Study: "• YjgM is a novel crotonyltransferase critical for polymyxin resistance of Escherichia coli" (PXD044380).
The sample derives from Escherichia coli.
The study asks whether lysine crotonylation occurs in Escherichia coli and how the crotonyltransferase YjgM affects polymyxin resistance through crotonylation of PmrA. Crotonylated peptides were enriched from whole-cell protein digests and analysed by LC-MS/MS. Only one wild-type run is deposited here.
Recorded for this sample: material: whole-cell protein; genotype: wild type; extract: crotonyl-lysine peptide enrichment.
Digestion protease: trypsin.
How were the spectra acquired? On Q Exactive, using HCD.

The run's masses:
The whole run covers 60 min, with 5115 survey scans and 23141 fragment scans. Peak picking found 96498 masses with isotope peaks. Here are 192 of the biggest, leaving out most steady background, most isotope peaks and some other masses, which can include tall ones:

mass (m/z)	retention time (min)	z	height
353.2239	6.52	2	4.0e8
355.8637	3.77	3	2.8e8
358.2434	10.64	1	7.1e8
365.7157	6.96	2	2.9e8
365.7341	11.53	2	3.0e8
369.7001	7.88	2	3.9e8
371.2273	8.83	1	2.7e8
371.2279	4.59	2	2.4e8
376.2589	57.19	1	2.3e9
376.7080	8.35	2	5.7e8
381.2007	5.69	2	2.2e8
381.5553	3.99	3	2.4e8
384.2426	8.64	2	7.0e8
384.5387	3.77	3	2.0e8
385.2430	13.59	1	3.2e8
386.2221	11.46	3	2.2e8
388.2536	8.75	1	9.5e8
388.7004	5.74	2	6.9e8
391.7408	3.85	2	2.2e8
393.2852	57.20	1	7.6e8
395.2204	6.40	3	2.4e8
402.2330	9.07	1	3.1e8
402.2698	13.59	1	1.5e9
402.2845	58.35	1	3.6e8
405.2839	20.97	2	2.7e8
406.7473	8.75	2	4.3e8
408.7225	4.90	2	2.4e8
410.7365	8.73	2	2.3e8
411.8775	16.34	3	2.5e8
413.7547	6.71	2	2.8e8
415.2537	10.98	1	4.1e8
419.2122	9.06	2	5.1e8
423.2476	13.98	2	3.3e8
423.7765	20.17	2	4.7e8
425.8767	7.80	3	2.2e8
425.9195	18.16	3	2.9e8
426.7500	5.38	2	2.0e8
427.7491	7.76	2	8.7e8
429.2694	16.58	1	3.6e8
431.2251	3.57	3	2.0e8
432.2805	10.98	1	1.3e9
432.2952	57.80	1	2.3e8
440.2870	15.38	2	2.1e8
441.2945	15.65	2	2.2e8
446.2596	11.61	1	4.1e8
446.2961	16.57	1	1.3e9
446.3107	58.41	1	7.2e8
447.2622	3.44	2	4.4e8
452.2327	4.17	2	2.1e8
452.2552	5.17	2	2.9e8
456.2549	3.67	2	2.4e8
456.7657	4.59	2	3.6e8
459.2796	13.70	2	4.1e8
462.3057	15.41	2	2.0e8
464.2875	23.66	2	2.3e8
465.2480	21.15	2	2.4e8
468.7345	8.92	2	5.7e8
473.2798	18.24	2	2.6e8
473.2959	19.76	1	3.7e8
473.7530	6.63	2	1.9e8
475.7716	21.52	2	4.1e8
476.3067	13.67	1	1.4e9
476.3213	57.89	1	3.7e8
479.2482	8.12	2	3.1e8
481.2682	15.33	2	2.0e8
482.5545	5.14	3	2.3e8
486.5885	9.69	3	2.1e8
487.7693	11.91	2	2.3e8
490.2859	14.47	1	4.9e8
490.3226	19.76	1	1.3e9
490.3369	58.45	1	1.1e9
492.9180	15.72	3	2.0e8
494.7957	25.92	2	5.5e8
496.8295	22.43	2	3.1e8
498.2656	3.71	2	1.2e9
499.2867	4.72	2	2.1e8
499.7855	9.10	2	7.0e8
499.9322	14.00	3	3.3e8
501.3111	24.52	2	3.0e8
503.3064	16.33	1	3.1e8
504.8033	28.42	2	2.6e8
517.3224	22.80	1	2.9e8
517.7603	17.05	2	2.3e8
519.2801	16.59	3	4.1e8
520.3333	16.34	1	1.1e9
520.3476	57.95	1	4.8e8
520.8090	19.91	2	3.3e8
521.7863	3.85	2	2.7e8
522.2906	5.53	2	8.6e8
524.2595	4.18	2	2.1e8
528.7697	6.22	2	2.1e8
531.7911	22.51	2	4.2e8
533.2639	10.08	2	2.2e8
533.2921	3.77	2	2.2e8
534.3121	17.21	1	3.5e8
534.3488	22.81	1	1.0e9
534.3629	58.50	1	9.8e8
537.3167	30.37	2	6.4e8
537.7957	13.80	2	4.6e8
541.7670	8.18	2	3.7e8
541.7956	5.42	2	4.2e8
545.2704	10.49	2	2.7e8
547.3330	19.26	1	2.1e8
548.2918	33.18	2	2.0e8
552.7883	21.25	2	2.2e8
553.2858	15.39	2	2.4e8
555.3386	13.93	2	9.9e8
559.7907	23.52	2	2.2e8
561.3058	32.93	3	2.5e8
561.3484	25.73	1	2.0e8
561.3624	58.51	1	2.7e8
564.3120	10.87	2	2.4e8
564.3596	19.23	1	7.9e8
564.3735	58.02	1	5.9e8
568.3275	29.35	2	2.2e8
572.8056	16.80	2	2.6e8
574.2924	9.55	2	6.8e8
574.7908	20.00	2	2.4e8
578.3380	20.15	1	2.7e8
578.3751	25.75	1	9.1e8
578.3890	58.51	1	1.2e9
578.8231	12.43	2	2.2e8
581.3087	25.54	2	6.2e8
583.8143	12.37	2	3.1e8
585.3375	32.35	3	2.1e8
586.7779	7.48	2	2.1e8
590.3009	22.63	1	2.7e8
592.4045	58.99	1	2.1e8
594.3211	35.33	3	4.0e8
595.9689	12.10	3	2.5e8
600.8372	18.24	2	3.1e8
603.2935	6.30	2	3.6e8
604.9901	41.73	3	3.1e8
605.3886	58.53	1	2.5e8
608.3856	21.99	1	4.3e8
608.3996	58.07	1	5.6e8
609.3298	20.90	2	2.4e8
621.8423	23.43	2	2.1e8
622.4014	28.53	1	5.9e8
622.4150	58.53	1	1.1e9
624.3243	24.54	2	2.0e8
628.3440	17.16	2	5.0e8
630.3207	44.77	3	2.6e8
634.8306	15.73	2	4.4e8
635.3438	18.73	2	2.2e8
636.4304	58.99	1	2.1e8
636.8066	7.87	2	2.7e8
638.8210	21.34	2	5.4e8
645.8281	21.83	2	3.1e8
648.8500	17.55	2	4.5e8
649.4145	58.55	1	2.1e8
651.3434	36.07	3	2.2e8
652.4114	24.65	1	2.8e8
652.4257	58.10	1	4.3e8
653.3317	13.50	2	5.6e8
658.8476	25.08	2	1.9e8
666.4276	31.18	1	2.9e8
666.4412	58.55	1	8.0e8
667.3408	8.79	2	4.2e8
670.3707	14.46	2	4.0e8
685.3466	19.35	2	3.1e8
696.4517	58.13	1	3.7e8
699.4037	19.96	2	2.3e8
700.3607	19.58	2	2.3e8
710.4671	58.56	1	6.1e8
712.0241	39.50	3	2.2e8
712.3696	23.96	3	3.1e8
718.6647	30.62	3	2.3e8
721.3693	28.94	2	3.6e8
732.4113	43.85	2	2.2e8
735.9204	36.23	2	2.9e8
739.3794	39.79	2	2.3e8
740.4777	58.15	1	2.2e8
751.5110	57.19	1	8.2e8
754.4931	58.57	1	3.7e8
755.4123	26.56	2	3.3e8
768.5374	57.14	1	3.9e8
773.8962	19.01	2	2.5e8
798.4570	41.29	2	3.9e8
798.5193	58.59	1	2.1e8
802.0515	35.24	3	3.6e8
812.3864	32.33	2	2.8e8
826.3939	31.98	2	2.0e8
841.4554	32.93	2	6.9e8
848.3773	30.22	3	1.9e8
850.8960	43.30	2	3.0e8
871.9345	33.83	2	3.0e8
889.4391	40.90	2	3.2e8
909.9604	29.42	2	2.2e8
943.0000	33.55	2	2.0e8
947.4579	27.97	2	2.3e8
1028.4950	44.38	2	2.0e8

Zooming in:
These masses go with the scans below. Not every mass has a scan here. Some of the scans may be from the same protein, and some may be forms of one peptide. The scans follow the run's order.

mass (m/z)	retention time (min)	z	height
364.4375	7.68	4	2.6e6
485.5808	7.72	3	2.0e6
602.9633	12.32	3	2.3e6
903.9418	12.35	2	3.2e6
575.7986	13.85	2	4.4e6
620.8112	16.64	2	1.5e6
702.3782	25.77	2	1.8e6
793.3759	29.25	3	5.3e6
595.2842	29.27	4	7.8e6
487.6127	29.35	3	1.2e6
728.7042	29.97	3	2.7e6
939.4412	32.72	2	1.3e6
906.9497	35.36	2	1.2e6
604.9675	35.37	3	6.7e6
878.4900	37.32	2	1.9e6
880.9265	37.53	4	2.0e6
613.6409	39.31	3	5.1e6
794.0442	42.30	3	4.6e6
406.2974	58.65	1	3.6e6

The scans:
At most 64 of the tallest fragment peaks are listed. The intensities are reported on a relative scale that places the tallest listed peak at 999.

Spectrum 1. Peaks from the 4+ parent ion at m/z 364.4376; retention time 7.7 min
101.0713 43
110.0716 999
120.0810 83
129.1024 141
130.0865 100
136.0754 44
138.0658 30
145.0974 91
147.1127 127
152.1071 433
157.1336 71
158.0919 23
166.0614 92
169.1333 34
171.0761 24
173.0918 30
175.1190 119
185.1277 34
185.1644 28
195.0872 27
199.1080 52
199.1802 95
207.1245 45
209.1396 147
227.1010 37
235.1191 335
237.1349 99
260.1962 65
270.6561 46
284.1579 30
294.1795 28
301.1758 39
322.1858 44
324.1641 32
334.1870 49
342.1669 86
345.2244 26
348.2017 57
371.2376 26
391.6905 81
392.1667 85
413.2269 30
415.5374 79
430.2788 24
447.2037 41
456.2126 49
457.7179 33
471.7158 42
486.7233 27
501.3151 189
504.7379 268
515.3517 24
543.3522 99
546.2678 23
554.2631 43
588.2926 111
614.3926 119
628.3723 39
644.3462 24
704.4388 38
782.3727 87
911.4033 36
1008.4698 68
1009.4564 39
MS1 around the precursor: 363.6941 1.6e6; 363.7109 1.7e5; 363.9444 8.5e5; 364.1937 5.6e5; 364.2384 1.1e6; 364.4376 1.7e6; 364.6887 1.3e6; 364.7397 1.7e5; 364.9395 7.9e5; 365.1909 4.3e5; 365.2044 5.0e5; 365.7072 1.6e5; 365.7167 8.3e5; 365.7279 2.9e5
Best candidate: LPHVPEGHK[Crotonyl]C[Carbamidomethyl]GR - near certain, 99%
From: 6-carboxy-5,6,7,8-tetrahydropterin synthase (queD, P65871)
Annotated peaks:
101.0713 43 unassigned
110.0716 999 H immonium
120.0810 83 unassigned
129.1024 141 unassigned
130.0865 100 unassigned
136.0754 44 unassigned
138.0658 30 unassigned
145.0974 91 unassigned
147.1127 127 unassigned
152.1071 433 unassigned
157.1336 71 unassigned
158.0919 23 y_1-NH3
166.0614 92 unassigned
169.1333 34 unassigned
171.0761 24 unassigned
173.0918 30 unassigned
175.1190 119 y_1
185.1277 34 unassigned
185.1644 28 unassigned
195.0872 27 unassigned
199.1080 52 unassigned
199.1802 95 unassigned
207.1245 45 unassigned
209.1396 147 unassigned
227.1010 37 unassigned
235.1191 335 unassigned
237.1349 99 unassigned
260.1962 65 unassigned
270.6561 46 unassigned
284.1579 30 unassigned
294.1795 28 unassigned
301.1758 39 unassigned
322.1858 44 unassigned
324.1641 32 unassigned
334.1870 49 int(PHV)
342.1669 86 unassigned
345.2244 26 unassigned
348.2017 57 b_3
371.2376 26 unassigned
391.6905 81 y_6 2+
392.1667 85 y_3
413.2269 30 unassigned
415.5374 79 y_10 3+
430.2788 24 unassigned
447.2037 41 y_7-H2O 2+
456.2126 49 y_7 2+
457.7179 33 unassigned
471.7158 42 unassigned
486.7233 27 unassigned
501.3151 189 unassigned
504.7379 268 y_8 2+
515.3517 24 unassigned
543.3522 99 unassigned
546.2678 23 unassigned
554.2631 43 unassigned
588.2926 111 y_4
614.3926 119 unassigned
628.3723 39 unassigned
644.3462 24 unassigned
704.4388 38 unassigned
782.3727 87 y_6
911.4033 36 unassigned
1008.4698 68 y_8
1009.4564 39 unassigned

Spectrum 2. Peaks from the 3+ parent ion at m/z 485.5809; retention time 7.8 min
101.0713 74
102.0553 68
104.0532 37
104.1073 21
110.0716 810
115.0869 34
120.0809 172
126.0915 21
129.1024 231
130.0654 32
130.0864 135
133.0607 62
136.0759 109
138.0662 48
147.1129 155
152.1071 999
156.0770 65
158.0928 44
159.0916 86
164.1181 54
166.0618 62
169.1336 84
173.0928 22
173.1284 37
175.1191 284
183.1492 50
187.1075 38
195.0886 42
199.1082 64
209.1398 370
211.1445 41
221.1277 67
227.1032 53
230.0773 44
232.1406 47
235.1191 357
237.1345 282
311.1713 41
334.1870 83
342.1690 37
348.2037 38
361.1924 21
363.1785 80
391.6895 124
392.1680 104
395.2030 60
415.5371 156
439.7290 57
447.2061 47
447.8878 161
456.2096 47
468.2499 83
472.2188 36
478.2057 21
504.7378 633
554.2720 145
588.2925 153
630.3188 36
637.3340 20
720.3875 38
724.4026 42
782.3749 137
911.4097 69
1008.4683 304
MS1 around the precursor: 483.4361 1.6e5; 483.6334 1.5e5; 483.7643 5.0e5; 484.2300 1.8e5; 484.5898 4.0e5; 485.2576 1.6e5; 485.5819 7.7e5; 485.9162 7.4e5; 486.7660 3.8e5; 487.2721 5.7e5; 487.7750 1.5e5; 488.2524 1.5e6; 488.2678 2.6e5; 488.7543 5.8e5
Same neutral mass as scan 1, in a different charge state and at about the same time. The peaks in common include scan 1's y_3, y_4, y_6, y_6 2+, y_7 2+, y_8, y_8 2+ and y_10 3+.
Best candidate: LPHVPEGHK[Crotonyl]C[Carbamidomethyl]GR - near certain, 99%
From: 6-carboxy-5,6,7,8-tetrahydropterin synthase (queD, P65871)
Annotated peaks:
101.0713 74 unassigned
102.0553 68 E immonium
104.0532 37 unassigned
104.1073 21 unassigned
110.0716 810 H immonium
115.0869 34 unassigned
120.0809 172 unassigned
126.0915 21 unassigned
129.1024 231 unassigned
130.0654 32 unassigned
130.0864 135 unassigned
133.0607 62 unassigned
136.0759 109 unassigned
138.0662 48 unassigned
147.1129 155 unassigned
152.1071 999 unassigned
156.0770 65 unassigned
158.0928 44 y_1-NH3
159.0916 86 unassigned
164.1181 54 unassigned
166.0618 62 unassigned
169.1336 84 unassigned
173.0928 22 unassigned
173.1284 37 unassigned
175.1191 284 y_1
183.1492 50 a_2
187.1075 38 unassigned
195.0886 42 unassigned
199.1082 64 unassigned
209.1398 370 unassigned
211.1445 41 b_2
221.1277 67 unassigned
227.1032 53 unassigned
230.0773 44 unassigned
232.1406 47 y_2
235.1191 357 unassigned
237.1345 282 unassigned
311.1713 41 unassigned
334.1870 83 int(PHV)
342.1690 37 unassigned
348.2037 38 b_3
361.1924 21 unassigned
363.1785 80 y_5 2+
391.6895 124 y_6 2+
392.1680 104 y_3
395.2030 60 unassigned
415.5371 156 y_10 3+
439.7290 57 unassigned
447.2061 47 y_7-H2O 2+
447.8878 161 y_11 3+
456.2096 47 y_7 2+
468.2499 83 unassigned
472.2188 36 unassigned
478.2057 21 unassigned
504.7378 633 y_8 2+
554.2720 145 y_9 2+
588.2925 153 y_4
630.3188 36 unassigned
637.3340 20 unassigned
720.3875 38 unassigned
724.4026 42 unassigned
782.3749 137 y_6
911.4097 69 y_7
1008.4683 304 y_8

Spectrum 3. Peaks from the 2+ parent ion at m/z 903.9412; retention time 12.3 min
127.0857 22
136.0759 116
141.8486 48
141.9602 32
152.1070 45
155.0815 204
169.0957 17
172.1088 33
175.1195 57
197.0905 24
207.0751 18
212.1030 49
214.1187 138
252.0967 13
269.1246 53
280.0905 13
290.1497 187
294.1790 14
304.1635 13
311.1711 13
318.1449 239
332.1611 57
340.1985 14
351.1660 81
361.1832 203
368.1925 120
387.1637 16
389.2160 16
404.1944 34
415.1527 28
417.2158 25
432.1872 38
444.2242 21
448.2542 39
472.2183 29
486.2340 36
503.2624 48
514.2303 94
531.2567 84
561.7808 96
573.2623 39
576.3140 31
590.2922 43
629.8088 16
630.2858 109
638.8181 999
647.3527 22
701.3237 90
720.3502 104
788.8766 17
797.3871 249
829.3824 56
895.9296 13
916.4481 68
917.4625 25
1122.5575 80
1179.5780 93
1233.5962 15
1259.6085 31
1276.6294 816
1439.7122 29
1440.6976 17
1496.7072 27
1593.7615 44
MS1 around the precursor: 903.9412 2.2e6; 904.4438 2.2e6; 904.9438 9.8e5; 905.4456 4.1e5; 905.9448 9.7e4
Best candidate: VNPGYPGPK[Crotonyl]QAGPDGER - near certain, 99%
From: Anaerobic glycerol-3-phosphate dehydrogenase subunit C (glpC, P0A997)
Annotated peaks:
127.0857 22 int(PG-CO)
136.0759 116 Y immonium
141.8486 48 unassigned
141.9602 32 unassigned
152.1070 45 unassigned
155.0815 204 int(PG)
169.0957 17 unassigned
172.1088 33 unassigned
175.1195 57 y_1
197.0905 24 b_2-NH3
207.0751 18 unassigned
212.1030 49 int(NP)
214.1187 138 b_2
252.0967 13 unassigned
269.1246 53 int(NPG)
280.0905 13 unassigned
290.1497 187 unassigned
294.1790 14 int(PK[Crotonyl])
304.1635 13 y_2
311.1711 13 b_3
318.1449 239 int(PGY)
332.1611 57 unassigned
340.1985 14 a_4
351.1660 81 b_4-NH3
361.1832 203 y_3
368.1925 120 b_4
387.1637 16 unassigned
389.2160 16 unassigned
404.1944 34 unassigned
415.1527 28 unassigned
417.2158 25 unassigned
432.1872 38 int(NPGY)
444.2242 21 unassigned
448.2542 39 int(PGPK[Crotonyl])
472.2183 29 int(PGYPG)
486.2340 36 unassigned
503.2624 48 a_5
514.2303 94 b_5-NH3
531.2567 84 b_5
561.7808 96 y_10 2+
573.2623 39 y_5
576.3140 31 int(PGPK[Crotonyl]Q)
590.2922 43 y_11 2+
629.8088 16 y_12-H2O 2+
630.2858 109 y_6
638.8181 999 y_12 2+
647.3527 22 int(PGPK[Crotonyl]QA)
701.3237 90 y_7
720.3502 104 y_13 2+
788.8766 17 y_15-NH3 2+
797.3871 249 y_15 2+
829.3824 56 y_8
895.9296 13 unassigned
916.4481 68 unassigned
917.4625 25 unassigned
1122.5575 80 y_10
1179.5780 93 y_11
1233.5962 15 unassigned
1259.6085 31 y_12-NH3
1276.6294 816 y_12
1439.7122 29 unassigned
1440.6976 17 unassigned
1496.7072 27 y_14
1593.7615 44 y_15

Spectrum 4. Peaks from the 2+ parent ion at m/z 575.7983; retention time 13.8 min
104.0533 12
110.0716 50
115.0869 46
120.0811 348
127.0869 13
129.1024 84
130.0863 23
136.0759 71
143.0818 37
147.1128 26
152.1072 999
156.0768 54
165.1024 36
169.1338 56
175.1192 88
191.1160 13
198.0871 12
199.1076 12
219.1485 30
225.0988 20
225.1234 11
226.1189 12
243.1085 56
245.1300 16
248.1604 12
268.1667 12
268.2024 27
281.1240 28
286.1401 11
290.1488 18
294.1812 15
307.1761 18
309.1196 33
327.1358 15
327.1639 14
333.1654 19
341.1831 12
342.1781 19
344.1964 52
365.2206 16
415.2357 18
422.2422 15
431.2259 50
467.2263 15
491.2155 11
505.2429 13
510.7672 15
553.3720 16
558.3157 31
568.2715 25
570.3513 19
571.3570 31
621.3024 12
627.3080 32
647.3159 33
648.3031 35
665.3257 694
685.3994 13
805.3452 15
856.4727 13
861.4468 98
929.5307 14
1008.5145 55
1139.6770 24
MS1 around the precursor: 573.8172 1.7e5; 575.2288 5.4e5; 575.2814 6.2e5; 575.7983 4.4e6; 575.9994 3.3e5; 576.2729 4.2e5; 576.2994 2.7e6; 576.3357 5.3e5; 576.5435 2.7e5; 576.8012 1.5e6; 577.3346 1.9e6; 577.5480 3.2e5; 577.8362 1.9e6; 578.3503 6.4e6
Best candidate: AAFK[Crotonyl]PTYER - near certain, 99%
From: 6-carboxy-5,6,7,8-tetrahydropterin synthase (queD, P65871)
Annotated peaks:
104.0533 12 unassigned
110.0716 50 unassigned
115.0869 46 a_2
120.0811 348 F immonium
127.0869 13 unassigned
129.1024 84 unassigned
130.0863 23 unassigned
136.0759 71 Y immonium
143.0818 37 b_2
147.1128 26 unassigned
152.1072 999 unassigned
156.0768 54 unassigned
165.1024 36 unassigned
169.1338 56 unassigned
175.1192 88 y_1
191.1160 13 unassigned
198.0871 12 unassigned
199.1076 12 int(PT)
219.1485 30 unassigned
225.0988 20 unassigned
225.1234 11 unassigned
226.1189 12 unassigned
243.1085 56 unassigned
245.1300 16 unassigned
248.1604 12 unassigned
268.1667 12 unassigned
268.2024 27 unassigned
281.1240 28 unassigned
286.1401 11 unassigned
290.1488 18 b_3
294.1812 15 int(K[Crotonyl]P)
307.1761 18 unassigned
309.1196 33 unassigned
327.1358 15 unassigned
327.1639 14 unassigned
333.1654 19 y_5 2+
341.1831 12 unassigned
342.1781 19 unassigned
344.1964 52 int(FK[Crotonyl])
365.2206 16 unassigned
415.2357 18 int(AFK[Crotonyl])
422.2422 15 unassigned
431.2259 50 y_6 2+
467.2263 15 y_3
491.2155 11 int(PTYE)
505.2429 13 unassigned
510.7672 15 unassigned
553.3720 16 unassigned
558.3157 31 unassigned
568.2715 25 y_4
570.3513 19 unassigned
571.3570 31 unassigned
621.3024 12 unassigned
627.3080 32 unassigned
647.3159 33 y_5-H2O
648.3031 35 y_5-NH3
665.3257 694 y_5
685.3994 13 unassigned
805.3452 15 unassigned
856.4727 13 unassigned
861.4468 98 y_6
929.5307 14 unassigned
1008.5145 55 y_7
1139.6770 24 unassigned

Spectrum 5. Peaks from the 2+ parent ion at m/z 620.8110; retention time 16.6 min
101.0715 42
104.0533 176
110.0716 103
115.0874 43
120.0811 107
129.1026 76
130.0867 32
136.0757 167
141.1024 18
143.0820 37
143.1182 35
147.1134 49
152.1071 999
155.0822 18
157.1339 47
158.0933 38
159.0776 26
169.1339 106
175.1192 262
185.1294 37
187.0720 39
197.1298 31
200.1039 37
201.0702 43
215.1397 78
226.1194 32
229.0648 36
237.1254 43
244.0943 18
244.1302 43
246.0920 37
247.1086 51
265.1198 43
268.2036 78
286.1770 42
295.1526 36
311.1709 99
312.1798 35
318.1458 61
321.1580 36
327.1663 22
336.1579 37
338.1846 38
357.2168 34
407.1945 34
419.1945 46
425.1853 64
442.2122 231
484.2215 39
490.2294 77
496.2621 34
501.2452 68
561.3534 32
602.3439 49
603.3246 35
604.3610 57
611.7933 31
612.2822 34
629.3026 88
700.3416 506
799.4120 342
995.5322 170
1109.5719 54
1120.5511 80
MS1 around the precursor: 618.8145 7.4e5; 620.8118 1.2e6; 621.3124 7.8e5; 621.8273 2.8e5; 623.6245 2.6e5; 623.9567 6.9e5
Best candidate: MNK[Crotonyl]VAQYYR - near certain, 99%
From: Uncharacterized protein YbeL (ybeL, P0AAU1)
Annotated peaks:
101.0715 42 Q immonium
104.0533 176 M immonium
110.0716 103 unassigned
115.0874 43 unassigned
120.0811 107 unassigned
129.1026 76 unassigned
130.0867 32 unassigned
136.0757 167 Y immonium
141.1024 18 unassigned
143.0820 37 unassigned
143.1182 35 unassigned
147.1134 49 unassigned
152.1071 999 unassigned
155.0822 18 unassigned
157.1339 47 unassigned
158.0933 38 y_1-NH3
159.0776 26 unassigned
169.1339 106 unassigned
175.1192 262 y_1
185.1294 37 unassigned
187.0720 39 unassigned
197.1298 31 unassigned
200.1039 37 int(AQ)
201.0702 43 unassigned
215.1397 78 unassigned
226.1194 32 unassigned
229.0648 36 b_2-NH3
237.1254 43 unassigned
244.0943 18 unassigned
244.1302 43 unassigned
246.0920 37 b_2
247.1086 51 unassigned
265.1198 43 unassigned
268.2036 78 unassigned
286.1770 42 unassigned
295.1526 36 unassigned
311.1709 99 int(NK[Crotonyl])
312.1798 35 unassigned
318.1458 61 unassigned
321.1580 36 y_2-NH3
327.1663 22 unassigned
336.1579 37 unassigned
338.1846 38 y_2
357.2168 34 unassigned
407.1945 34 unassigned
419.1945 46 unassigned
425.1853 64 b_3-NH3
442.2122 231 b_3
484.2215 39 y_3-NH3
490.2294 77 unassigned
496.2621 34 unassigned
501.2452 68 y_3
561.3534 32 unassigned
602.3439 49 unassigned
603.3246 35 unassigned
604.3610 57 unassigned
611.7933 31 unassigned
612.2822 34 y_4-NH3
629.3026 88 y_4
700.3416 506 y_5
799.4120 342 y_6
995.5322 170 y_7
1109.5719 54 y_8
1120.5511 80 unassigned

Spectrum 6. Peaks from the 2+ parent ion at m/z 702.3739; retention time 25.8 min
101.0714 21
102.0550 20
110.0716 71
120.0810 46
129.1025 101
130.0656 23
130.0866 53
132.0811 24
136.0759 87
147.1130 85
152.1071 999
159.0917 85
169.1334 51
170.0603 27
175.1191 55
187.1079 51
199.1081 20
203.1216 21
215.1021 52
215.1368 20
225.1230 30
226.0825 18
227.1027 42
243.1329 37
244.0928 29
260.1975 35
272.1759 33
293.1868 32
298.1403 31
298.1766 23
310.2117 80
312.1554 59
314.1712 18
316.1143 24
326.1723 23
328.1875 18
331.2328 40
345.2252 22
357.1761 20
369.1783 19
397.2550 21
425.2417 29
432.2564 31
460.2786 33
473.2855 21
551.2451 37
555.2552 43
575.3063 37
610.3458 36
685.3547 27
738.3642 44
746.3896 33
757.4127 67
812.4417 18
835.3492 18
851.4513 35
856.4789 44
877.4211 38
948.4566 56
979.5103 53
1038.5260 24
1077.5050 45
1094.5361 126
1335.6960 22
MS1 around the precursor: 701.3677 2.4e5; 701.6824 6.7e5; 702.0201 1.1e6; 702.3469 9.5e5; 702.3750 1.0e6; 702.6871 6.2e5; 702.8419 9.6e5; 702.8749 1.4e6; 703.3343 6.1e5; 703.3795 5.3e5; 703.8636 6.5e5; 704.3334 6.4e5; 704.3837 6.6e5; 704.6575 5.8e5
Best candidate: LK[Crotonyl]DGALYDEALK - near certain, 99%
From: Anaerobic glycerol-3-phosphate dehydrogenase subunit C (glpC, P0A997)
Annotated peaks:
101.0714 21 unassigned
102.0550 20 E immonium
110.0716 71 unassigned
120.0810 46 unassigned
129.1025 101 y_1-H2O
130.0656 23 unassigned
130.0866 53 y_1-NH3
132.0811 24 unassigned
136.0759 87 Y immonium
147.1130 85 y_1
152.1071 999 unassigned
159.0917 85 unassigned
169.1334 51 unassigned
170.0603 27 unassigned
175.1191 55 unassigned
187.1079 51 unassigned
199.1081 20 unassigned
203.1216 21 unassigned
215.1021 52 unassigned
215.1368 20 unassigned
225.1230 30 unassigned
226.0825 18 unassigned
227.1027 42 unassigned
243.1329 37 unassigned
244.0928 29 int(DGA)
260.1975 35 y_2
272.1759 33 unassigned
293.1868 32 b_2-NH3
298.1403 31 unassigned
298.1766 23 unassigned
310.2117 80 b_2
312.1554 59 unassigned
314.1712 18 int(EAL)
316.1143 24 int(DEA)
326.1723 23 unassigned
328.1875 18 unassigned
331.2328 40 y_3
345.2252 22 unassigned
357.1761 20 int(DGAL)
369.1783 19 int(K[Crotonyl]DG)
397.2550 21 unassigned
425.2417 29 b_3
432.2564 31 unassigned
460.2786 33 y_4
473.2855 21 unassigned
551.2451 37 unassigned
555.2552 43 unassigned
575.3063 37 y_5
610.3458 36 unassigned
685.3547 27 unassigned
738.3642 44 y_6
746.3896 33 unassigned
757.4127 67 unassigned
812.4417 18 unassigned
835.3492 18 unassigned
851.4513 35 y_7
856.4789 44 unassigned
877.4211 38 unassigned
948.4566 56 unassigned
979.5103 53 y_9
1038.5260 24 unassigned
1077.5050 45 y_10-NH3
1094.5361 126 y_10
1335.6960 22 unassigned

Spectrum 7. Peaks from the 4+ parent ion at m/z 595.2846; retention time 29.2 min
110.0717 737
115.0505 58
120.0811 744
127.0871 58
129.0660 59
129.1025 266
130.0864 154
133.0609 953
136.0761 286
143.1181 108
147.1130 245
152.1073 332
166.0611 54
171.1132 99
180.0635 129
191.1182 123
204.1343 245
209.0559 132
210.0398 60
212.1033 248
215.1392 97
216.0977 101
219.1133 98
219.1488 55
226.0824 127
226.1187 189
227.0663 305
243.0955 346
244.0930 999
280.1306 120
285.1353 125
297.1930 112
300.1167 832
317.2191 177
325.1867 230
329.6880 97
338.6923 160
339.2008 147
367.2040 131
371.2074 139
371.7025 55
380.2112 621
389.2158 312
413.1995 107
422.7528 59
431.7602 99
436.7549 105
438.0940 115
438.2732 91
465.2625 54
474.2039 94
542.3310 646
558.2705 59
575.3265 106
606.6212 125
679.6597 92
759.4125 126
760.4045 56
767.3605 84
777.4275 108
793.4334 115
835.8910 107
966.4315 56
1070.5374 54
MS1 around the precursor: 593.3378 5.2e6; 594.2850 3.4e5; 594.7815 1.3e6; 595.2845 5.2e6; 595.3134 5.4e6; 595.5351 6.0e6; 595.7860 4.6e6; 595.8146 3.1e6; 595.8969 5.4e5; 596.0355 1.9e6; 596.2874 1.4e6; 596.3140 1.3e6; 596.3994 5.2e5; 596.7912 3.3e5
Best candidate: DQVAFFHGC[Carbamidomethyl]FVNYNHPQLGK - near certain, 99%
From: Anaerobic glycerol-3-phosphate dehydrogenase subunit C (glpC, P0A997)
Annotated peaks:
110.0717 737 H immonium
115.0505 58 unassigned
120.0811 744 F immonium
127.0871 58 unassigned
129.0660 59 unassigned
129.1025 266 y_1-H2O
130.0864 154 y_1-NH3
133.0609 953 unassigned
136.0761 286 Y immonium
143.1181 108 int(VA-CO)
147.1130 245 y_1
152.1073 332 unassigned
166.0611 54 unassigned
171.1132 99 int(VA)
180.0635 129 unassigned
191.1182 123 int(AF-CO)
204.1343 245 y_2
209.0559 132 unassigned
210.0398 60 unassigned
212.1033 248 unassigned
215.1392 97 unassigned
216.0977 101 a_2
219.1133 98 int(AF)
219.1488 55 unassigned
226.0824 127 b_2-H2O
226.1187 189 int(PQ)
227.0663 305 b_2-NH3
243.0955 346 unassigned
244.0930 999 b_2
280.1306 120 unassigned
285.1353 125 int(FH)
297.1930 112 unassigned
300.1167 832 unassigned
317.2191 177 y_3
325.1867 230 unassigned
329.6880 97 unassigned
338.6923 160 unassigned
339.2008 147 int(PQL)
367.2040 131 unassigned
371.2074 139 unassigned
371.7025 55 unassigned
380.2112 621 unassigned
389.2158 312 unassigned
413.1995 107 unassigned
422.7528 59 unassigned
431.7602 99 unassigned
436.7549 105 unassigned
438.0940 115 unassigned
438.2732 91 unassigned
465.2625 54 unassigned
474.2039 94 unassigned
542.3310 646 y_5
558.2705 59 unassigned
575.3265 106 unassigned
606.6212 125 y_15 3+
679.6597 92 unassigned
759.4125 126 unassigned
760.4045 56 unassigned
767.3605 84 y_13 2+
777.4275 108 unassigned
793.4334 115 y_7
835.8910 107 y_14 2+
966.4315 56 unassigned
1070.5374 54 y_9

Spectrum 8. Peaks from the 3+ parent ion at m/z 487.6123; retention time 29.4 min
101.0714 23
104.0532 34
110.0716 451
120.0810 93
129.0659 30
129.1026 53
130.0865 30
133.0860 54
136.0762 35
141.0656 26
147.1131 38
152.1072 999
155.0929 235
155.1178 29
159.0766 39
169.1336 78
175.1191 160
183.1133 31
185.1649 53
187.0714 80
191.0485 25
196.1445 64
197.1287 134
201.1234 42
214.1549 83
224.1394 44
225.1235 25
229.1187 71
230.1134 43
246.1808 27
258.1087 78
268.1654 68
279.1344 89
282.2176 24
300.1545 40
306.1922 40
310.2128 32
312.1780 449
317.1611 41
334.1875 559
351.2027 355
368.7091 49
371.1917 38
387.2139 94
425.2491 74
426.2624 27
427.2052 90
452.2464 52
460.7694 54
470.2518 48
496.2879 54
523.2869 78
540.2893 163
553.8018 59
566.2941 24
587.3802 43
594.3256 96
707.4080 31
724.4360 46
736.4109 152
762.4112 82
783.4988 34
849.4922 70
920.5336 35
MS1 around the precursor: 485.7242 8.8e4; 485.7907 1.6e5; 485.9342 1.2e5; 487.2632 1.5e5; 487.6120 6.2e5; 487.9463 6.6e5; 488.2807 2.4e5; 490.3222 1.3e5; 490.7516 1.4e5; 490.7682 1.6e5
Best candidate: QLLDAALK[Crotonyl]IDHR - near certain, 99%
From: Anaerobic glycerol-3-phosphate dehydrogenase subunit C (glpC, P0A997)
Annotated peaks:
101.0714 23 a_1
104.0532 34 unassigned
110.0716 451 H immonium
120.0810 93 unassigned
129.0659 30 unassigned
129.1026 53 unassigned
130.0865 30 unassigned
133.0860 54 unassigned
136.0762 35 unassigned
141.0656 26 unassigned
147.1131 38 unassigned
152.1072 999 unassigned
155.0929 235 unassigned
155.1178 29 unassigned
159.0766 39 unassigned
169.1336 78 unassigned
175.1191 160 y_1
183.1133 31 unassigned
185.1649 53 unassigned
187.0714 80 unassigned
191.0485 25 unassigned
196.1445 64 unassigned
197.1287 134 unassigned
201.1234 42 unassigned
214.1549 83 a_2
224.1394 44 b_2-H2O
225.1235 25 b_2-NH3
229.1187 71 unassigned
230.1134 43 unassigned
246.1808 27 unassigned
258.1087 78 int(DAA)
268.1654 68 unassigned
279.1344 89 unassigned
282.2176 24 unassigned
300.1545 40 int(LDA)
306.1922 40 unassigned
310.2128 32 unassigned
312.1780 449 y_2
317.1611 41 unassigned
334.1875 559 unassigned
351.2027 355 unassigned
368.7091 49 y_5 2+
371.1917 38 int(LDAA)
387.2139 94 unassigned
425.2491 74 y_6 2+
426.2624 27 unassigned
427.2052 90 y_3
452.2464 52 b_4-H2O
460.7694 54 y_7 2+
470.2518 48 unassigned
496.2879 54 y_8 2+
523.2869 78 b_5-H2O
540.2893 163 y_4
553.8018 59 y_9 2+
566.2941 24 unassigned
587.3802 43 unassigned
594.3256 96 b_6-H2O
707.4080 31 b_7-H2O
724.4360 46 unassigned
736.4109 152 y_5
762.4112 82 unassigned
783.4988 34 unassigned
849.4922 70 y_6
920.5336 35 y_7

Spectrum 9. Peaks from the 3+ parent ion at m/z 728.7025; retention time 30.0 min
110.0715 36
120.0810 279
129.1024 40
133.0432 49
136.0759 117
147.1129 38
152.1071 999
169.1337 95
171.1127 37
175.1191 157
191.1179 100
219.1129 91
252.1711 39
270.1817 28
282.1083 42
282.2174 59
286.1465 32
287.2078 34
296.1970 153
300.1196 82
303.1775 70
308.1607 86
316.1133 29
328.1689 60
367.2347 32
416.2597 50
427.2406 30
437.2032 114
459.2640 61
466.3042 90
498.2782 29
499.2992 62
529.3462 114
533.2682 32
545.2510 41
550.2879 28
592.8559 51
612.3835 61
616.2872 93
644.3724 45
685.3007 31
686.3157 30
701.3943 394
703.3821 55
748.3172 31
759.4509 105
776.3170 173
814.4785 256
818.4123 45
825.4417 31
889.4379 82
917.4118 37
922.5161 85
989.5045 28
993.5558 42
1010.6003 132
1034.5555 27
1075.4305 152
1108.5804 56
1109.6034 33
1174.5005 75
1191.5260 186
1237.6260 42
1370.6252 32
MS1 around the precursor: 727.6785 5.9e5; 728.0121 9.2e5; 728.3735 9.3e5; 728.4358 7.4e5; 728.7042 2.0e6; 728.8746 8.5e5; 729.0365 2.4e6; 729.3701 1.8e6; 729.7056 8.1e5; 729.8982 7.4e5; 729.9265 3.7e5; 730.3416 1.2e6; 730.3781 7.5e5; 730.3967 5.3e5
Best candidate: RC[Carbamidomethyl]EVAC[Carbamidomethyl]PSDVK[Crotonyl]IGDIIQR - near certain, 99%
From: Anaerobic glycerol-3-phosphate dehydrogenase subunit C (glpC, P0A997)
Annotated peaks:
110.0715 36 unassigned
120.0810 279 unassigned
129.1024 40 unassigned
133.0432 49 C(cam) immonium
136.0759 117 unassigned
147.1129 38 unassigned
152.1071 999 unassigned
169.1337 95 unassigned
171.1127 37 unassigned
175.1191 157 y_1
191.1179 100 unassigned
219.1129 91 unassigned
252.1711 39 unassigned
270.1817 28 unassigned
282.1083 42 int(PSD-H2O)
282.2174 59 unassigned
286.1465 32 unassigned
287.2078 34 unassigned
296.1970 153 unassigned
300.1196 82 int(PSD)
303.1775 70 y_2
308.1607 86 unassigned
316.1133 29 unassigned
328.1689 60 unassigned
367.2347 32 int(K[Crotonyl]IG)
416.2597 50 y_3
427.2406 30 unassigned
437.2032 114 unassigned
459.2640 61 unassigned
466.3042 90 int(VK[Crotonyl]IG)
498.2782 29 unassigned
499.2992 62 unassigned
529.3462 114 y_4
533.2682 32 unassigned
545.2510 41 b_4
550.2879 28 unassigned
592.8559 51 unassigned
612.3835 61 unassigned
616.2872 93 b_5
644.3724 45 y_5
685.3007 31 unassigned
686.3157 30 unassigned
701.3943 394 y_6
703.3821 55 unassigned
748.3172 31 unassigned
759.4509 105 unassigned
776.3170 173 b_6
814.4785 256 y_7
818.4123 45 unassigned
825.4417 31 unassigned
889.4379 82 unassigned
917.4118 37 unassigned
922.5161 85 unassigned
989.5045 28 unassigned
993.5558 42 unassigned
1010.6003 132 y_8
1034.5555 27 unassigned
1075.4305 152 b_9
1108.5804 56 unassigned
1109.6034 33 unassigned
1174.5005 75 b_10
1191.5260 186 unassigned
1237.6260 42 unassigned
1370.6252 32 b_11

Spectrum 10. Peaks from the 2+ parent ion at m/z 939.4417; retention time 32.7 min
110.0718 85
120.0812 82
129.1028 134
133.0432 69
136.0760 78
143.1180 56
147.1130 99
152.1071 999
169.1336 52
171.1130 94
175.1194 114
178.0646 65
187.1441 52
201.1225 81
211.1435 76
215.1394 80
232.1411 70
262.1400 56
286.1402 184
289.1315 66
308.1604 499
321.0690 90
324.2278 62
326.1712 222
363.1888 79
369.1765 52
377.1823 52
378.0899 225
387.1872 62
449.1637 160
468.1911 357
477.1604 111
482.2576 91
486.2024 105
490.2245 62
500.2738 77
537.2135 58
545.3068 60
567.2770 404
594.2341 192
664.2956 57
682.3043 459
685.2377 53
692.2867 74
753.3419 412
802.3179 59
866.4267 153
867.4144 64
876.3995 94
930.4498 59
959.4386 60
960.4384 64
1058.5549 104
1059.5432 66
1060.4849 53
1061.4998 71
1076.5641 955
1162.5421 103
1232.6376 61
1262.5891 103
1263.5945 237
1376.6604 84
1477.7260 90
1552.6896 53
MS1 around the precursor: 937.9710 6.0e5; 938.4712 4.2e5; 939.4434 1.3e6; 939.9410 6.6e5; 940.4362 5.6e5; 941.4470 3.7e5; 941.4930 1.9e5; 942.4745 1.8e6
Best candidate: EK[Crotonyl]C[Carbamidomethyl]C[Carbamidomethyl]GVPLIAN[Deamidated]GFTDK - toss-up, 40%
From: Anaerobic glycerol-3-phosphate dehydrogenase subunit C (glpC, P0A997), if the peptide is right
Annotated peaks:
110.0718 85 unassigned
120.0812 82 F immonium
129.1028 134 y_1-H2O
133.0432 69 C(cam) immonium
136.0760 78 unassigned
143.1180 56 unassigned
147.1130 99 y_1
152.1071 999 unassigned
169.1336 52 unassigned
171.1130 94 unassigned
175.1194 114 unassigned
178.0646 65 unassigned
187.1441 52 unassigned
201.1225 81 unassigned
211.1435 76 int(PL)
215.1394 80 unassigned
232.1411 70 unassigned
262.1400 56 y_2
286.1402 184 unassigned
289.1315 66 unassigned
308.1604 499 b_2-H2O
321.0690 90 int(C[Carbamidomethyl]C[Carbamidomethyl])
324.2278 62 int(PLI)
326.1712 222 b_2
363.1888 79 y_3
369.1765 52 unassigned
377.1823 52 unassigned
378.0899 225 int(C[Carbamidomethyl]C[Carbamidomethyl]G)
387.1872 62 unassigned
449.1637 160 unassigned
468.1911 357 b_3-H2O
477.1604 111 int(C[Carbamidomethyl]C[Carbamidomethyl]GV)
482.2576 91 unassigned
486.2024 105 b_3
490.2245 62 unassigned
500.2738 77 unassigned
537.2135 58 unassigned
545.3068 60 unassigned
567.2770 404 y_5
594.2341 192 unassigned
664.2956 57 y_6-H2O
682.3043 459 y_6
685.2377 53 b_5-H2O
692.2867 74 unassigned
753.3419 412 y_7
802.3179 59 b_6
866.4267 153 y_8
867.4144 64 unassigned
876.3995 94 unassigned
930.4498 59 unassigned
959.4386 60 unassigned
960.4384 64 unassigned
1058.5549 104 y_10-H2O
1059.5432 66 y_10-NH3
1060.4849 53 unassigned
1061.4998 71 unassigned
1076.5641 955 y_10
1162.5421 103 unassigned
1232.6376 61 unassigned
1262.5891 103 unassigned
1263.5945 237 unassigned
1376.6604 84 unassigned
1477.7260 90 unassigned
1552.6896 53 unassigned

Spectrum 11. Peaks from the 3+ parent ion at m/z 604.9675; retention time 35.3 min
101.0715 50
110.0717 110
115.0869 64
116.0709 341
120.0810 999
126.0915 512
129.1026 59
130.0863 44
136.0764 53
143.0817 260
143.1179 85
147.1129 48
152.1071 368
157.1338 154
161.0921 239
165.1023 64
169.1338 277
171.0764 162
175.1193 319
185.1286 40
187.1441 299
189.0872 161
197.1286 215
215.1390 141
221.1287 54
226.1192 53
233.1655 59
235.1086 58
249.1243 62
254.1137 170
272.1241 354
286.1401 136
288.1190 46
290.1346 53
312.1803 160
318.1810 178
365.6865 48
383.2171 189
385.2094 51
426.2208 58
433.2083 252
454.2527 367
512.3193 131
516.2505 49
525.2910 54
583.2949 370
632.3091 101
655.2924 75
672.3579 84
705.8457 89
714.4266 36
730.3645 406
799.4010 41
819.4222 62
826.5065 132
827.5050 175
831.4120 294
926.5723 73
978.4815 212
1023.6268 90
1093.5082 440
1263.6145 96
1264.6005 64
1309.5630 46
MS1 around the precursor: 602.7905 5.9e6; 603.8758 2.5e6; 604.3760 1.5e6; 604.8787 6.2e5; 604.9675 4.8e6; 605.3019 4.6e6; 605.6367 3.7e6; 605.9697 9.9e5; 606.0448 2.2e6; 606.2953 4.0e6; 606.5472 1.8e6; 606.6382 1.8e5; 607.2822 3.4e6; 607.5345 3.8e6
Best candidate: STTLFK[Acetyl]DFTFEAAHR - near certain, 99%
From: 6-carboxy-5,6,7,8-tetrahydropterin synthase (queD, P65871)
Annotated peaks:
101.0715 50 unassigned
110.0717 110 H immonium
115.0869 64 int(AA-CO)
116.0709 341 unassigned
120.0810 999 F immonium
126.0915 512 K(ac)-NH3 immonium
129.1026 59 unassigned
130.0863 44 unassigned
136.0764 53 unassigned
143.0817 260 int(AA)
143.1179 85 K(ac) immonium
147.1129 48 unassigned
152.1071 368 unassigned
157.1338 154 unassigned
161.0921 239 a_2
165.1023 64 unassigned
169.1338 277 unassigned
171.0764 162 b_2-H2O
175.1193 319 y_1
185.1286 40 unassigned
187.1441 299 int(TL-CO)
189.0872 161 b_2
197.1286 215 int(TL-H2O)
215.1390 141 int(TL)
221.1287 54 int(FT-CO)
226.1192 53 unassigned
233.1655 59 unassigned
235.1086 58 unassigned
249.1243 62 int(FT)
254.1137 170 unassigned
272.1241 354 b_3-H2O
286.1401 136 int(K[Acetyl]D)
288.1190 46 unassigned
290.1346 53 b_3
312.1803 160 y_2
318.1810 178 int(FK[Acetyl])
365.6865 48 y_6 2+
383.2171 189 y_3
385.2094 51 b_4-H2O
426.2208 58 unassigned
433.2083 252 int(FK[Acetyl]D)
454.2527 367 y_4
512.3193 131 unassigned
516.2505 49 unassigned
525.2910 54 unassigned
583.2949 370 y_5
632.3091 101 y_10 2+
655.2924 75 unassigned
672.3579 84 unassigned
705.8457 89 y_11 2+
714.4266 36 unassigned
730.3645 406 y_6
799.4010 41 unassigned
819.4222 62 unassigned
826.5065 132 unassigned
827.5050 175 unassigned
831.4120 294 y_7
926.5723 73 unassigned
978.4815 212 y_8
1023.6268 90 unassigned
1093.5082 440 y_9
1263.6145 96 y_10
1264.6005 64 unassigned
1309.5630 46 unassigned

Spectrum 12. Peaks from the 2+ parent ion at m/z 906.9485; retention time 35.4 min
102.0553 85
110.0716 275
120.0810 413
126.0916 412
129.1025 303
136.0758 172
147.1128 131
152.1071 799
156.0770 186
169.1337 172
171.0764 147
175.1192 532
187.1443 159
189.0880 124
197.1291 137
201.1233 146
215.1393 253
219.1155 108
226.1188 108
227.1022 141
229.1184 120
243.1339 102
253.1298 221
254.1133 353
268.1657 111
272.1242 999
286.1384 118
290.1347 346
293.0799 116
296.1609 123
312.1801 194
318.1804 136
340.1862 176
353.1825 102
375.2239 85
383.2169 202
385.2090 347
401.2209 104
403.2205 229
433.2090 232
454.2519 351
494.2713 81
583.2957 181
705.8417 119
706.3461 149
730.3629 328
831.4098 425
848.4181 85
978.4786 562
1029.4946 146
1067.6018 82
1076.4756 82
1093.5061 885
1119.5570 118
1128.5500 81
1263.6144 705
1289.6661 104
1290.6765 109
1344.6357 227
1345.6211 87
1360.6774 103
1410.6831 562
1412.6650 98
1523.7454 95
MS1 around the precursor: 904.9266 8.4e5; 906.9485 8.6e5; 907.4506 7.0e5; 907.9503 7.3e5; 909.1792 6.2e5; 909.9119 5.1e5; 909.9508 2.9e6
The same neutral mass as scan 11, in a different charge state and at about the same time. Recurring here: that scan's y_4, y_5, y_6, y_7, y_8, y_9, y_10 and y_11 2+.
Best candidate: STTLFK[Acetyl]DFTFEAAHR - near certain, 99%
From: 6-carboxy-5,6,7,8-tetrahydropterin synthase (queD, P65871)
Annotated peaks:
102.0553 85 E immonium
110.0716 275 H immonium
120.0810 413 F immonium
126.0916 412 K(ac)-NH3 immonium
129.1025 303 unassigned
136.0758 172 unassigned
147.1128 131 unassigned
152.1071 799 unassigned
156.0770 186 unassigned
169.1337 172 unassigned
171.0764 147 b_2-H2O
175.1192 532 y_1
187.1443 159 int(TL-CO)
189.0880 124 b_2
197.1291 137 int(TL-H2O)
201.1233 146 unassigned
215.1393 253 int(TL)
219.1155 108 unassigned
226.1188 108 unassigned
227.1022 141 unassigned
229.1184 120 unassigned
243.1339 102 unassigned
253.1298 221 unassigned
254.1133 353 unassigned
268.1657 111 unassigned
272.1242 999 b_3-H2O
286.1384 118 int(K[Acetyl]D)
290.1347 346 b_3
293.0799 116 unassigned
296.1609 123 unassigned
312.1801 194 y_2
318.1804 136 int(FK[Acetyl])
340.1862 176 unassigned
353.1825 102 unassigned
375.2239 85 a_4
383.2169 202 y_3
385.2090 347 b_4-H2O
401.2209 104 unassigned
403.2205 229 b_4
433.2090 232 int(FK[Acetyl]D)
454.2519 351 y_4
494.2713 81 unassigned
583.2957 181 y_5
705.8417 119 y_11 2+
706.3461 149 y_11 2+ isotope
730.3629 328 y_6
831.4098 425 y_7
848.4181 85 unassigned
978.4786 562 y_8
1029.4946 146 unassigned
1067.6018 82 unassigned
1076.4756 82 y_9-NH3
1093.5061 885 y_9
1119.5570 118 unassigned
1128.5500 81 unassigned
1263.6144 705 y_10
1289.6661 104 unassigned
1290.6765 109 unassigned
1344.6357 227 unassigned
1345.6211 87 unassigned
1360.6774 103 unassigned
1410.6831 562 y_11
1412.6650 98 b_12-H2O
1523.7454 95 unassigned

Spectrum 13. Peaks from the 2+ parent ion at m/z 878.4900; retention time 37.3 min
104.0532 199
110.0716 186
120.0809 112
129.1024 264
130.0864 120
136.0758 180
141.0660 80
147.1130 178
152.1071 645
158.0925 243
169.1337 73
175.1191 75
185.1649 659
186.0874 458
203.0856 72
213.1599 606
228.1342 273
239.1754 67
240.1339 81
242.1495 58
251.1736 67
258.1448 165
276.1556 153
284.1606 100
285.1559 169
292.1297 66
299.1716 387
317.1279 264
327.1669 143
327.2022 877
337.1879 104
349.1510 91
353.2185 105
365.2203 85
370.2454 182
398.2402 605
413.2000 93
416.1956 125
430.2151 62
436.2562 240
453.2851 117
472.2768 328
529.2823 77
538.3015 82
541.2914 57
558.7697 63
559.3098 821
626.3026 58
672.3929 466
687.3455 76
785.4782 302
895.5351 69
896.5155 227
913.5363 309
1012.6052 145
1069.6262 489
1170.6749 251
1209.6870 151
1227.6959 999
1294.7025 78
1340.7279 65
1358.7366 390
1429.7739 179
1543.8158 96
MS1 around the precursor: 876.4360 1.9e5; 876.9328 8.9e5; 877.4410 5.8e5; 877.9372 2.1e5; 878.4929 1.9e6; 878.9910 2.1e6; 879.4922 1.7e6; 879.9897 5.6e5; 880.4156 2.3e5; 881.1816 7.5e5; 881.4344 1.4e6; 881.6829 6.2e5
Best candidate: VLNAMGTGVQLLSK[Crotonyl]EK - near certain, 99%
From: Anaerobic glycerol-3-phosphate dehydrogenase subunit C (glpC, P0A997)
Annotated peaks:
104.0532 199 M immonium
110.0716 186 unassigned
120.0809 112 unassigned
129.1024 264 y_1-H2O
130.0864 120 y_1-NH3
136.0758 180 unassigned
141.0660 80 unassigned
147.1130 178 y_1
152.1071 645 unassigned
158.0925 243 int(NA-CO)
169.1337 73 unassigned
175.1191 75 unassigned
185.1649 659 a_2
186.0874 458 int(NA)
203.0856 72 int(AM)
213.1599 606 b_2
228.1342 273 int(LN)
239.1754 67 unassigned
240.1339 81 unassigned
242.1495 58 int(QL)
251.1736 67 unassigned
258.1448 165 y_2-H2O
276.1556 153 y_2
284.1606 100 int(SK[Crotonyl])
285.1559 169 int(GVQ)
292.1297 66 unassigned
299.1716 387 int(LNA)
317.1279 264 int(NAM)
327.1669 143 unassigned
327.2022 877 b_3
337.1879 104 unassigned
349.1510 91 unassigned
353.2185 105 unassigned
365.2203 85 unassigned
370.2454 182 a_4
398.2402 605 b_4
413.2000 93 unassigned
416.1956 125 unassigned
430.2151 62 int(LNAM)
436.2562 240 unassigned
453.2851 117 unassigned
472.2768 328 y_3
529.2823 77 b_5
538.3015 82 unassigned
541.2914 57 unassigned
558.7697 63 unassigned
559.3098 821 y_4
626.3026 58 unassigned
672.3929 466 y_5
687.3455 76 b_7
785.4782 302 y_6
895.5351 69 unassigned
896.5155 227 y_7-NH3
913.5363 309 y_7
1012.6052 145 y_8
1069.6262 489 y_9
1170.6749 251 y_10
1209.6870 151 y_11-H2O
1227.6959 999 y_11
1294.7025 78 unassigned
1340.7279 65 y_12-H2O
1358.7366 390 y_12
1429.7739 179 y_13
1543.8158 96 y_14

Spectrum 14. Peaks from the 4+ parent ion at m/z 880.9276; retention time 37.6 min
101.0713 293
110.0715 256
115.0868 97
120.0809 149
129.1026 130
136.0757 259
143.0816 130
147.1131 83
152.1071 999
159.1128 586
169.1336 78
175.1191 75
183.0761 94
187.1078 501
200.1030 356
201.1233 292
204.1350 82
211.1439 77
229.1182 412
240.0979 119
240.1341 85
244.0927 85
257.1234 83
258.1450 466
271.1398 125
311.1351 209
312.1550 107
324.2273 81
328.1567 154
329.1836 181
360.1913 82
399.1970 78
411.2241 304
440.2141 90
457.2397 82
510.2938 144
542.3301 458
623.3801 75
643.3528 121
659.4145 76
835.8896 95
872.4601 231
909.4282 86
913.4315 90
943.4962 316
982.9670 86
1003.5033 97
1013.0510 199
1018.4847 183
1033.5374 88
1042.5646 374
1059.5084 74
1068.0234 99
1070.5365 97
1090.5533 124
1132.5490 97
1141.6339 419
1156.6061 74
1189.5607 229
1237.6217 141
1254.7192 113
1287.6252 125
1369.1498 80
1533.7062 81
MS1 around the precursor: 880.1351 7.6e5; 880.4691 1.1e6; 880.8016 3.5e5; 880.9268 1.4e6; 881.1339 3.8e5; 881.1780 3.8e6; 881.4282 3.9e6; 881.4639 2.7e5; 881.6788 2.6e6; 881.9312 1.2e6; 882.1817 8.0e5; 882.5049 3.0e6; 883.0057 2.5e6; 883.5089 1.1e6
Against scan 7, the neutral mass is about 1142.57 Da heavier. Shared peaks include scan 7's y_1, y_2, y_5, y_9 and y_14 2+.
Best candidate: SVAAQQAQYK[Crotonyl]DQVAFFHGC[Carbamidomethyl]FVNYNHPQLGK - near certain, 99%
From: Anaerobic glycerol-3-phosphate dehydrogenase subunit C (glpC, P0A997)
Annotated peaks:
101.0713 293 Q immonium
110.0715 256 H immonium
115.0868 97 unassigned
120.0809 149 F immonium
129.1026 130 y_1-H2O
136.0757 259 Y immonium
143.0816 130 unassigned
147.1131 83 y_1
152.1071 999 unassigned
159.1128 586 y_3 2+
169.1336 78 unassigned
175.1191 75 unassigned
183.0761 94 unassigned
187.1078 501 b_2
200.1030 356 unassigned
201.1233 292 unassigned
204.1350 82 y_2
211.1439 77 unassigned
229.1182 412 unassigned
240.0979 119 unassigned
240.1341 85 b_3-H2O
244.0927 85 unassigned
257.1234 83 unassigned
258.1450 466 b_3
271.1398 125 int(AAQ)
311.1351 209 unassigned
312.1550 107 unassigned
324.2273 81 unassigned
328.1567 154 unassigned
329.1836 181 b_4
360.1913 82 unassigned
399.1970 78 int(AAQQ)
411.2241 304 unassigned
440.2141 90 b_5-NH3
457.2397 82 b_5
510.2938 144 unassigned
542.3301 458 y_5
623.3801 75 unassigned
643.3528 121 unassigned
659.4145 76 unassigned
835.8896 95 y_14 2+
872.4601 231 unassigned
909.4282 86 y_15 2+
913.4315 90 unassigned
943.4962 316 unassigned
982.9670 86 y_16 2+
1003.5033 97 unassigned
1013.0510 199 unassigned
1018.4847 183 y_17 2+
1033.5374 88 unassigned
1042.5646 374 unassigned
1059.5084 74 y_18-NH3 2+
1068.0234 99 y_18 2+
1070.5365 97 y_9
1090.5533 124 unassigned
1132.5490 97 unassigned
1141.6339 419 unassigned
1156.6061 74 unassigned
1189.5607 229 y_20 2+
1237.6217 141 unassigned
1254.7192 113 unassigned
1287.6252 125 y_21 2+
1369.1498 80 y_22 2+
1533.7062 81 unassigned

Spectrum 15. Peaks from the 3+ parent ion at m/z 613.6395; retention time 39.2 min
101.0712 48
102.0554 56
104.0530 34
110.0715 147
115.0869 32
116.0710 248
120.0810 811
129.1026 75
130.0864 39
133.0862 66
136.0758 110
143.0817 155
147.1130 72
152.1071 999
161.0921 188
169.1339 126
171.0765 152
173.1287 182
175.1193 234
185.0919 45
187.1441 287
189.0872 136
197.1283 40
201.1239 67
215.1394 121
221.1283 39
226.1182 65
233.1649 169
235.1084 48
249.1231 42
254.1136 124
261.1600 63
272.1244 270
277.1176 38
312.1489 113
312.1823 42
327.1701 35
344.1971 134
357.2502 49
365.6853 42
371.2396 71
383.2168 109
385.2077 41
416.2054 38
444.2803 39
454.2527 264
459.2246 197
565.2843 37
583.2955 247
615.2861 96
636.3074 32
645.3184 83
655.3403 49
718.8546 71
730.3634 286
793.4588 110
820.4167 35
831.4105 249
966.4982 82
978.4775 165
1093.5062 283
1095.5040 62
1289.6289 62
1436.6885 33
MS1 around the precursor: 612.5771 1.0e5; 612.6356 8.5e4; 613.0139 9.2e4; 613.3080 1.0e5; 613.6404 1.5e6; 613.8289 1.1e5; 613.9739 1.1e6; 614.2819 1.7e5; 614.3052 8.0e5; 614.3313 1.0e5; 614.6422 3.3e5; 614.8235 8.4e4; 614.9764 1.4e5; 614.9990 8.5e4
Against scan 12, this peptide measures about 26.01 Da heavier. Shared peaks include that scan's y_1, y_3, y_4, y_5, y_6, y_7, y_8 and y_9. Moved by the same mass, divided by the ion's charge: that scan's y_10 to 1289.63, y_11 to 1436.69, y_11 2+ to 718.85.
Best candidate: STTLFK[Crotonyl]DFTFEAAHR - near certain, 99%
From: 6-carboxy-5,6,7,8-tetrahydropterin synthase (queD, P65871)
Annotated peaks:
101.0712 48 unassigned
102.0554 56 E immonium
104.0530 34 unassigned
110.0715 147 H immonium
115.0869 32 int(AA-CO)
116.0710 248 unassigned
120.0810 811 F immonium
129.1026 75 unassigned
130.0864 39 unassigned
133.0862 66 unassigned
136.0758 110 unassigned
143.0817 155 int(AA)
147.1130 72 unassigned
152.1071 999 unassigned
161.0921 188 a_2
169.1339 126 unassigned
171.0765 152 b_2-H2O
173.1287 182 unassigned
175.1193 234 y_1
185.0919 45 unassigned
187.1441 287 int(TL-CO)
189.0872 136 b_2
197.1283 40 int(TL-H2O)
201.1239 67 unassigned
215.1394 121 int(TL)
221.1283 39 int(FT-CO)
226.1182 65 unassigned
233.1649 169 int(LF-CO)
235.1084 48 unassigned
249.1231 42 int(FT)
254.1136 124 unassigned
261.1600 63 int(LF)
272.1244 270 b_3-H2O
277.1176 38 int(FE)
312.1489 113 unassigned
312.1823 42 unassigned
327.1701 35 unassigned
344.1971 134 int(FK[Crotonyl])
357.2502 49 unassigned
365.6853 42 y_6 2+
371.2396 71 unassigned
383.2168 109 y_3
385.2077 41 b_4-H2O
416.2054 38 y_7 2+
444.2803 39 unassigned
454.2527 264 y_4
459.2246 197 int(FK[Crotonyl]D)
565.2843 37 y_5-H2O
583.2955 247 y_5
615.2861 96 unassigned
636.3074 32 y_10-H2O 2+
645.3184 83 y_10 2+
655.3403 49 unassigned
718.8546 71 y_11 2+
730.3634 286 y_6
793.4588 110 unassigned
820.4167 35 unassigned
831.4105 249 y_7
966.4982 82 unassigned
978.4775 165 y_8
1093.5062 283 y_9
1095.5040 62 unassigned
1289.6289 62 y_10
1436.6885 33 y_11

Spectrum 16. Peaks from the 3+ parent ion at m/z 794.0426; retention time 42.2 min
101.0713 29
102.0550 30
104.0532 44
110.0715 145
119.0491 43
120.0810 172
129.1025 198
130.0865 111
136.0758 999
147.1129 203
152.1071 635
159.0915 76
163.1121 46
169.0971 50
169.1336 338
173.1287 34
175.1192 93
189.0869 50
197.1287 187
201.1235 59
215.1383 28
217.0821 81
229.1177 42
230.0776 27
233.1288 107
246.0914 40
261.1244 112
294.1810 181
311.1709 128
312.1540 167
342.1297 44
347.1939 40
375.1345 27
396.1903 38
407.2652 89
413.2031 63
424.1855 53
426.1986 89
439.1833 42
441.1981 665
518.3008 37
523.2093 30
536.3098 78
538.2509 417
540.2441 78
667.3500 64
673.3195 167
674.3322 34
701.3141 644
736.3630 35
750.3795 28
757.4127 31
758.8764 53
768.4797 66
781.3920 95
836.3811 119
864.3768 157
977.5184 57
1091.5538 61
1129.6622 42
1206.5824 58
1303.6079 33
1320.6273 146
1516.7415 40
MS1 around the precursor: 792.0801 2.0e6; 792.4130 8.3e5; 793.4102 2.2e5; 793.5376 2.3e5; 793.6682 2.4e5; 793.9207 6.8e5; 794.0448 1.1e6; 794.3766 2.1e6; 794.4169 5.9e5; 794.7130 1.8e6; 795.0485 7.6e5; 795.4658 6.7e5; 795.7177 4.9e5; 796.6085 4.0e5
Best candidate: no confident match

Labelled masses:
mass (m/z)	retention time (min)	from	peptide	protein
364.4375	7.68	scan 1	LPHVPEGHK[Crotonyl]C[Carbamidomethyl]GR	queD
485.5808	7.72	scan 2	LPHVPEGHK[Crotonyl]C[Carbamidomethyl]GR	queD
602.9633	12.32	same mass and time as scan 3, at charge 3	VNPGYPGPK[Crotonyl]QAGPDGER	glpC
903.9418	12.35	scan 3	VNPGYPGPK[Crotonyl]QAGPDGER	glpC
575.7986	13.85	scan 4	AAFK[Crotonyl]PTYER	queD
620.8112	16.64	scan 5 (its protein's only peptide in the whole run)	MNK[Crotonyl]VAQYYR	ybeL (rests on one peptide)
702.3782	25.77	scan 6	LK[Crotonyl]DGALYDEALK	glpC
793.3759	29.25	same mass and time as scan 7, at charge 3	DQVAFFHGC[Carbamidomethyl]FVNYNHPQLGK	glpC
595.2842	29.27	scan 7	DQVAFFHGC[Carbamidomethyl]FVNYNHPQLGK	glpC
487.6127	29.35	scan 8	QLLDAALK[Crotonyl]IDHR	glpC
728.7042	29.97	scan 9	RC[Carbamidomethyl]EVAC[Carbamidomethyl]PSDVK[Crotonyl]IGDIIQR	glpC
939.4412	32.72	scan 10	EK[Crotonyl]C[Carbamidomethyl]C[Carbamidomethyl]GVPLIAN[Deamidated]GFTDK (only a guess)	glpC, if the peptide is right
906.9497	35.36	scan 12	STTLFK[Acetyl]DFTFEAAHR	queD
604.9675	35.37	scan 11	STTLFK[Acetyl]DFTFEAAHR	queD
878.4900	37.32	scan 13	VLNAMGTGVQLLSK[Crotonyl]EK	glpC
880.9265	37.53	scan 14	SVAAQQAQYK[Crotonyl]DQVAFFHGC[Carbamidomethyl]FVNYNHPQLGK	glpC
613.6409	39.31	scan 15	STTLFK[Crotonyl]DFTFEAAHR	queD
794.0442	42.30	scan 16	not assigned	-
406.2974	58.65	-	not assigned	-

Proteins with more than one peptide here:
- Scans 1, 2, 4, 11, 12 and 15: 3 peptides of 6-carboxy-5,6,7,8-tetrahydropterin synthase (queD, P65871). These scans cover residues 3-29 and 60-68 of its 121 residues.
- Scans 3, 6, 7, 8, 9, 13 and 14: 7 peptides of Anaerobic glycerol-3-phosphate dehydrogenase subunit C (glpC, P0A997). These scans cover residues 24-40, 43-54, 61-78, 123-134, 151-180 and 185-200 of its 396 residues. Scan 10 may belong here too.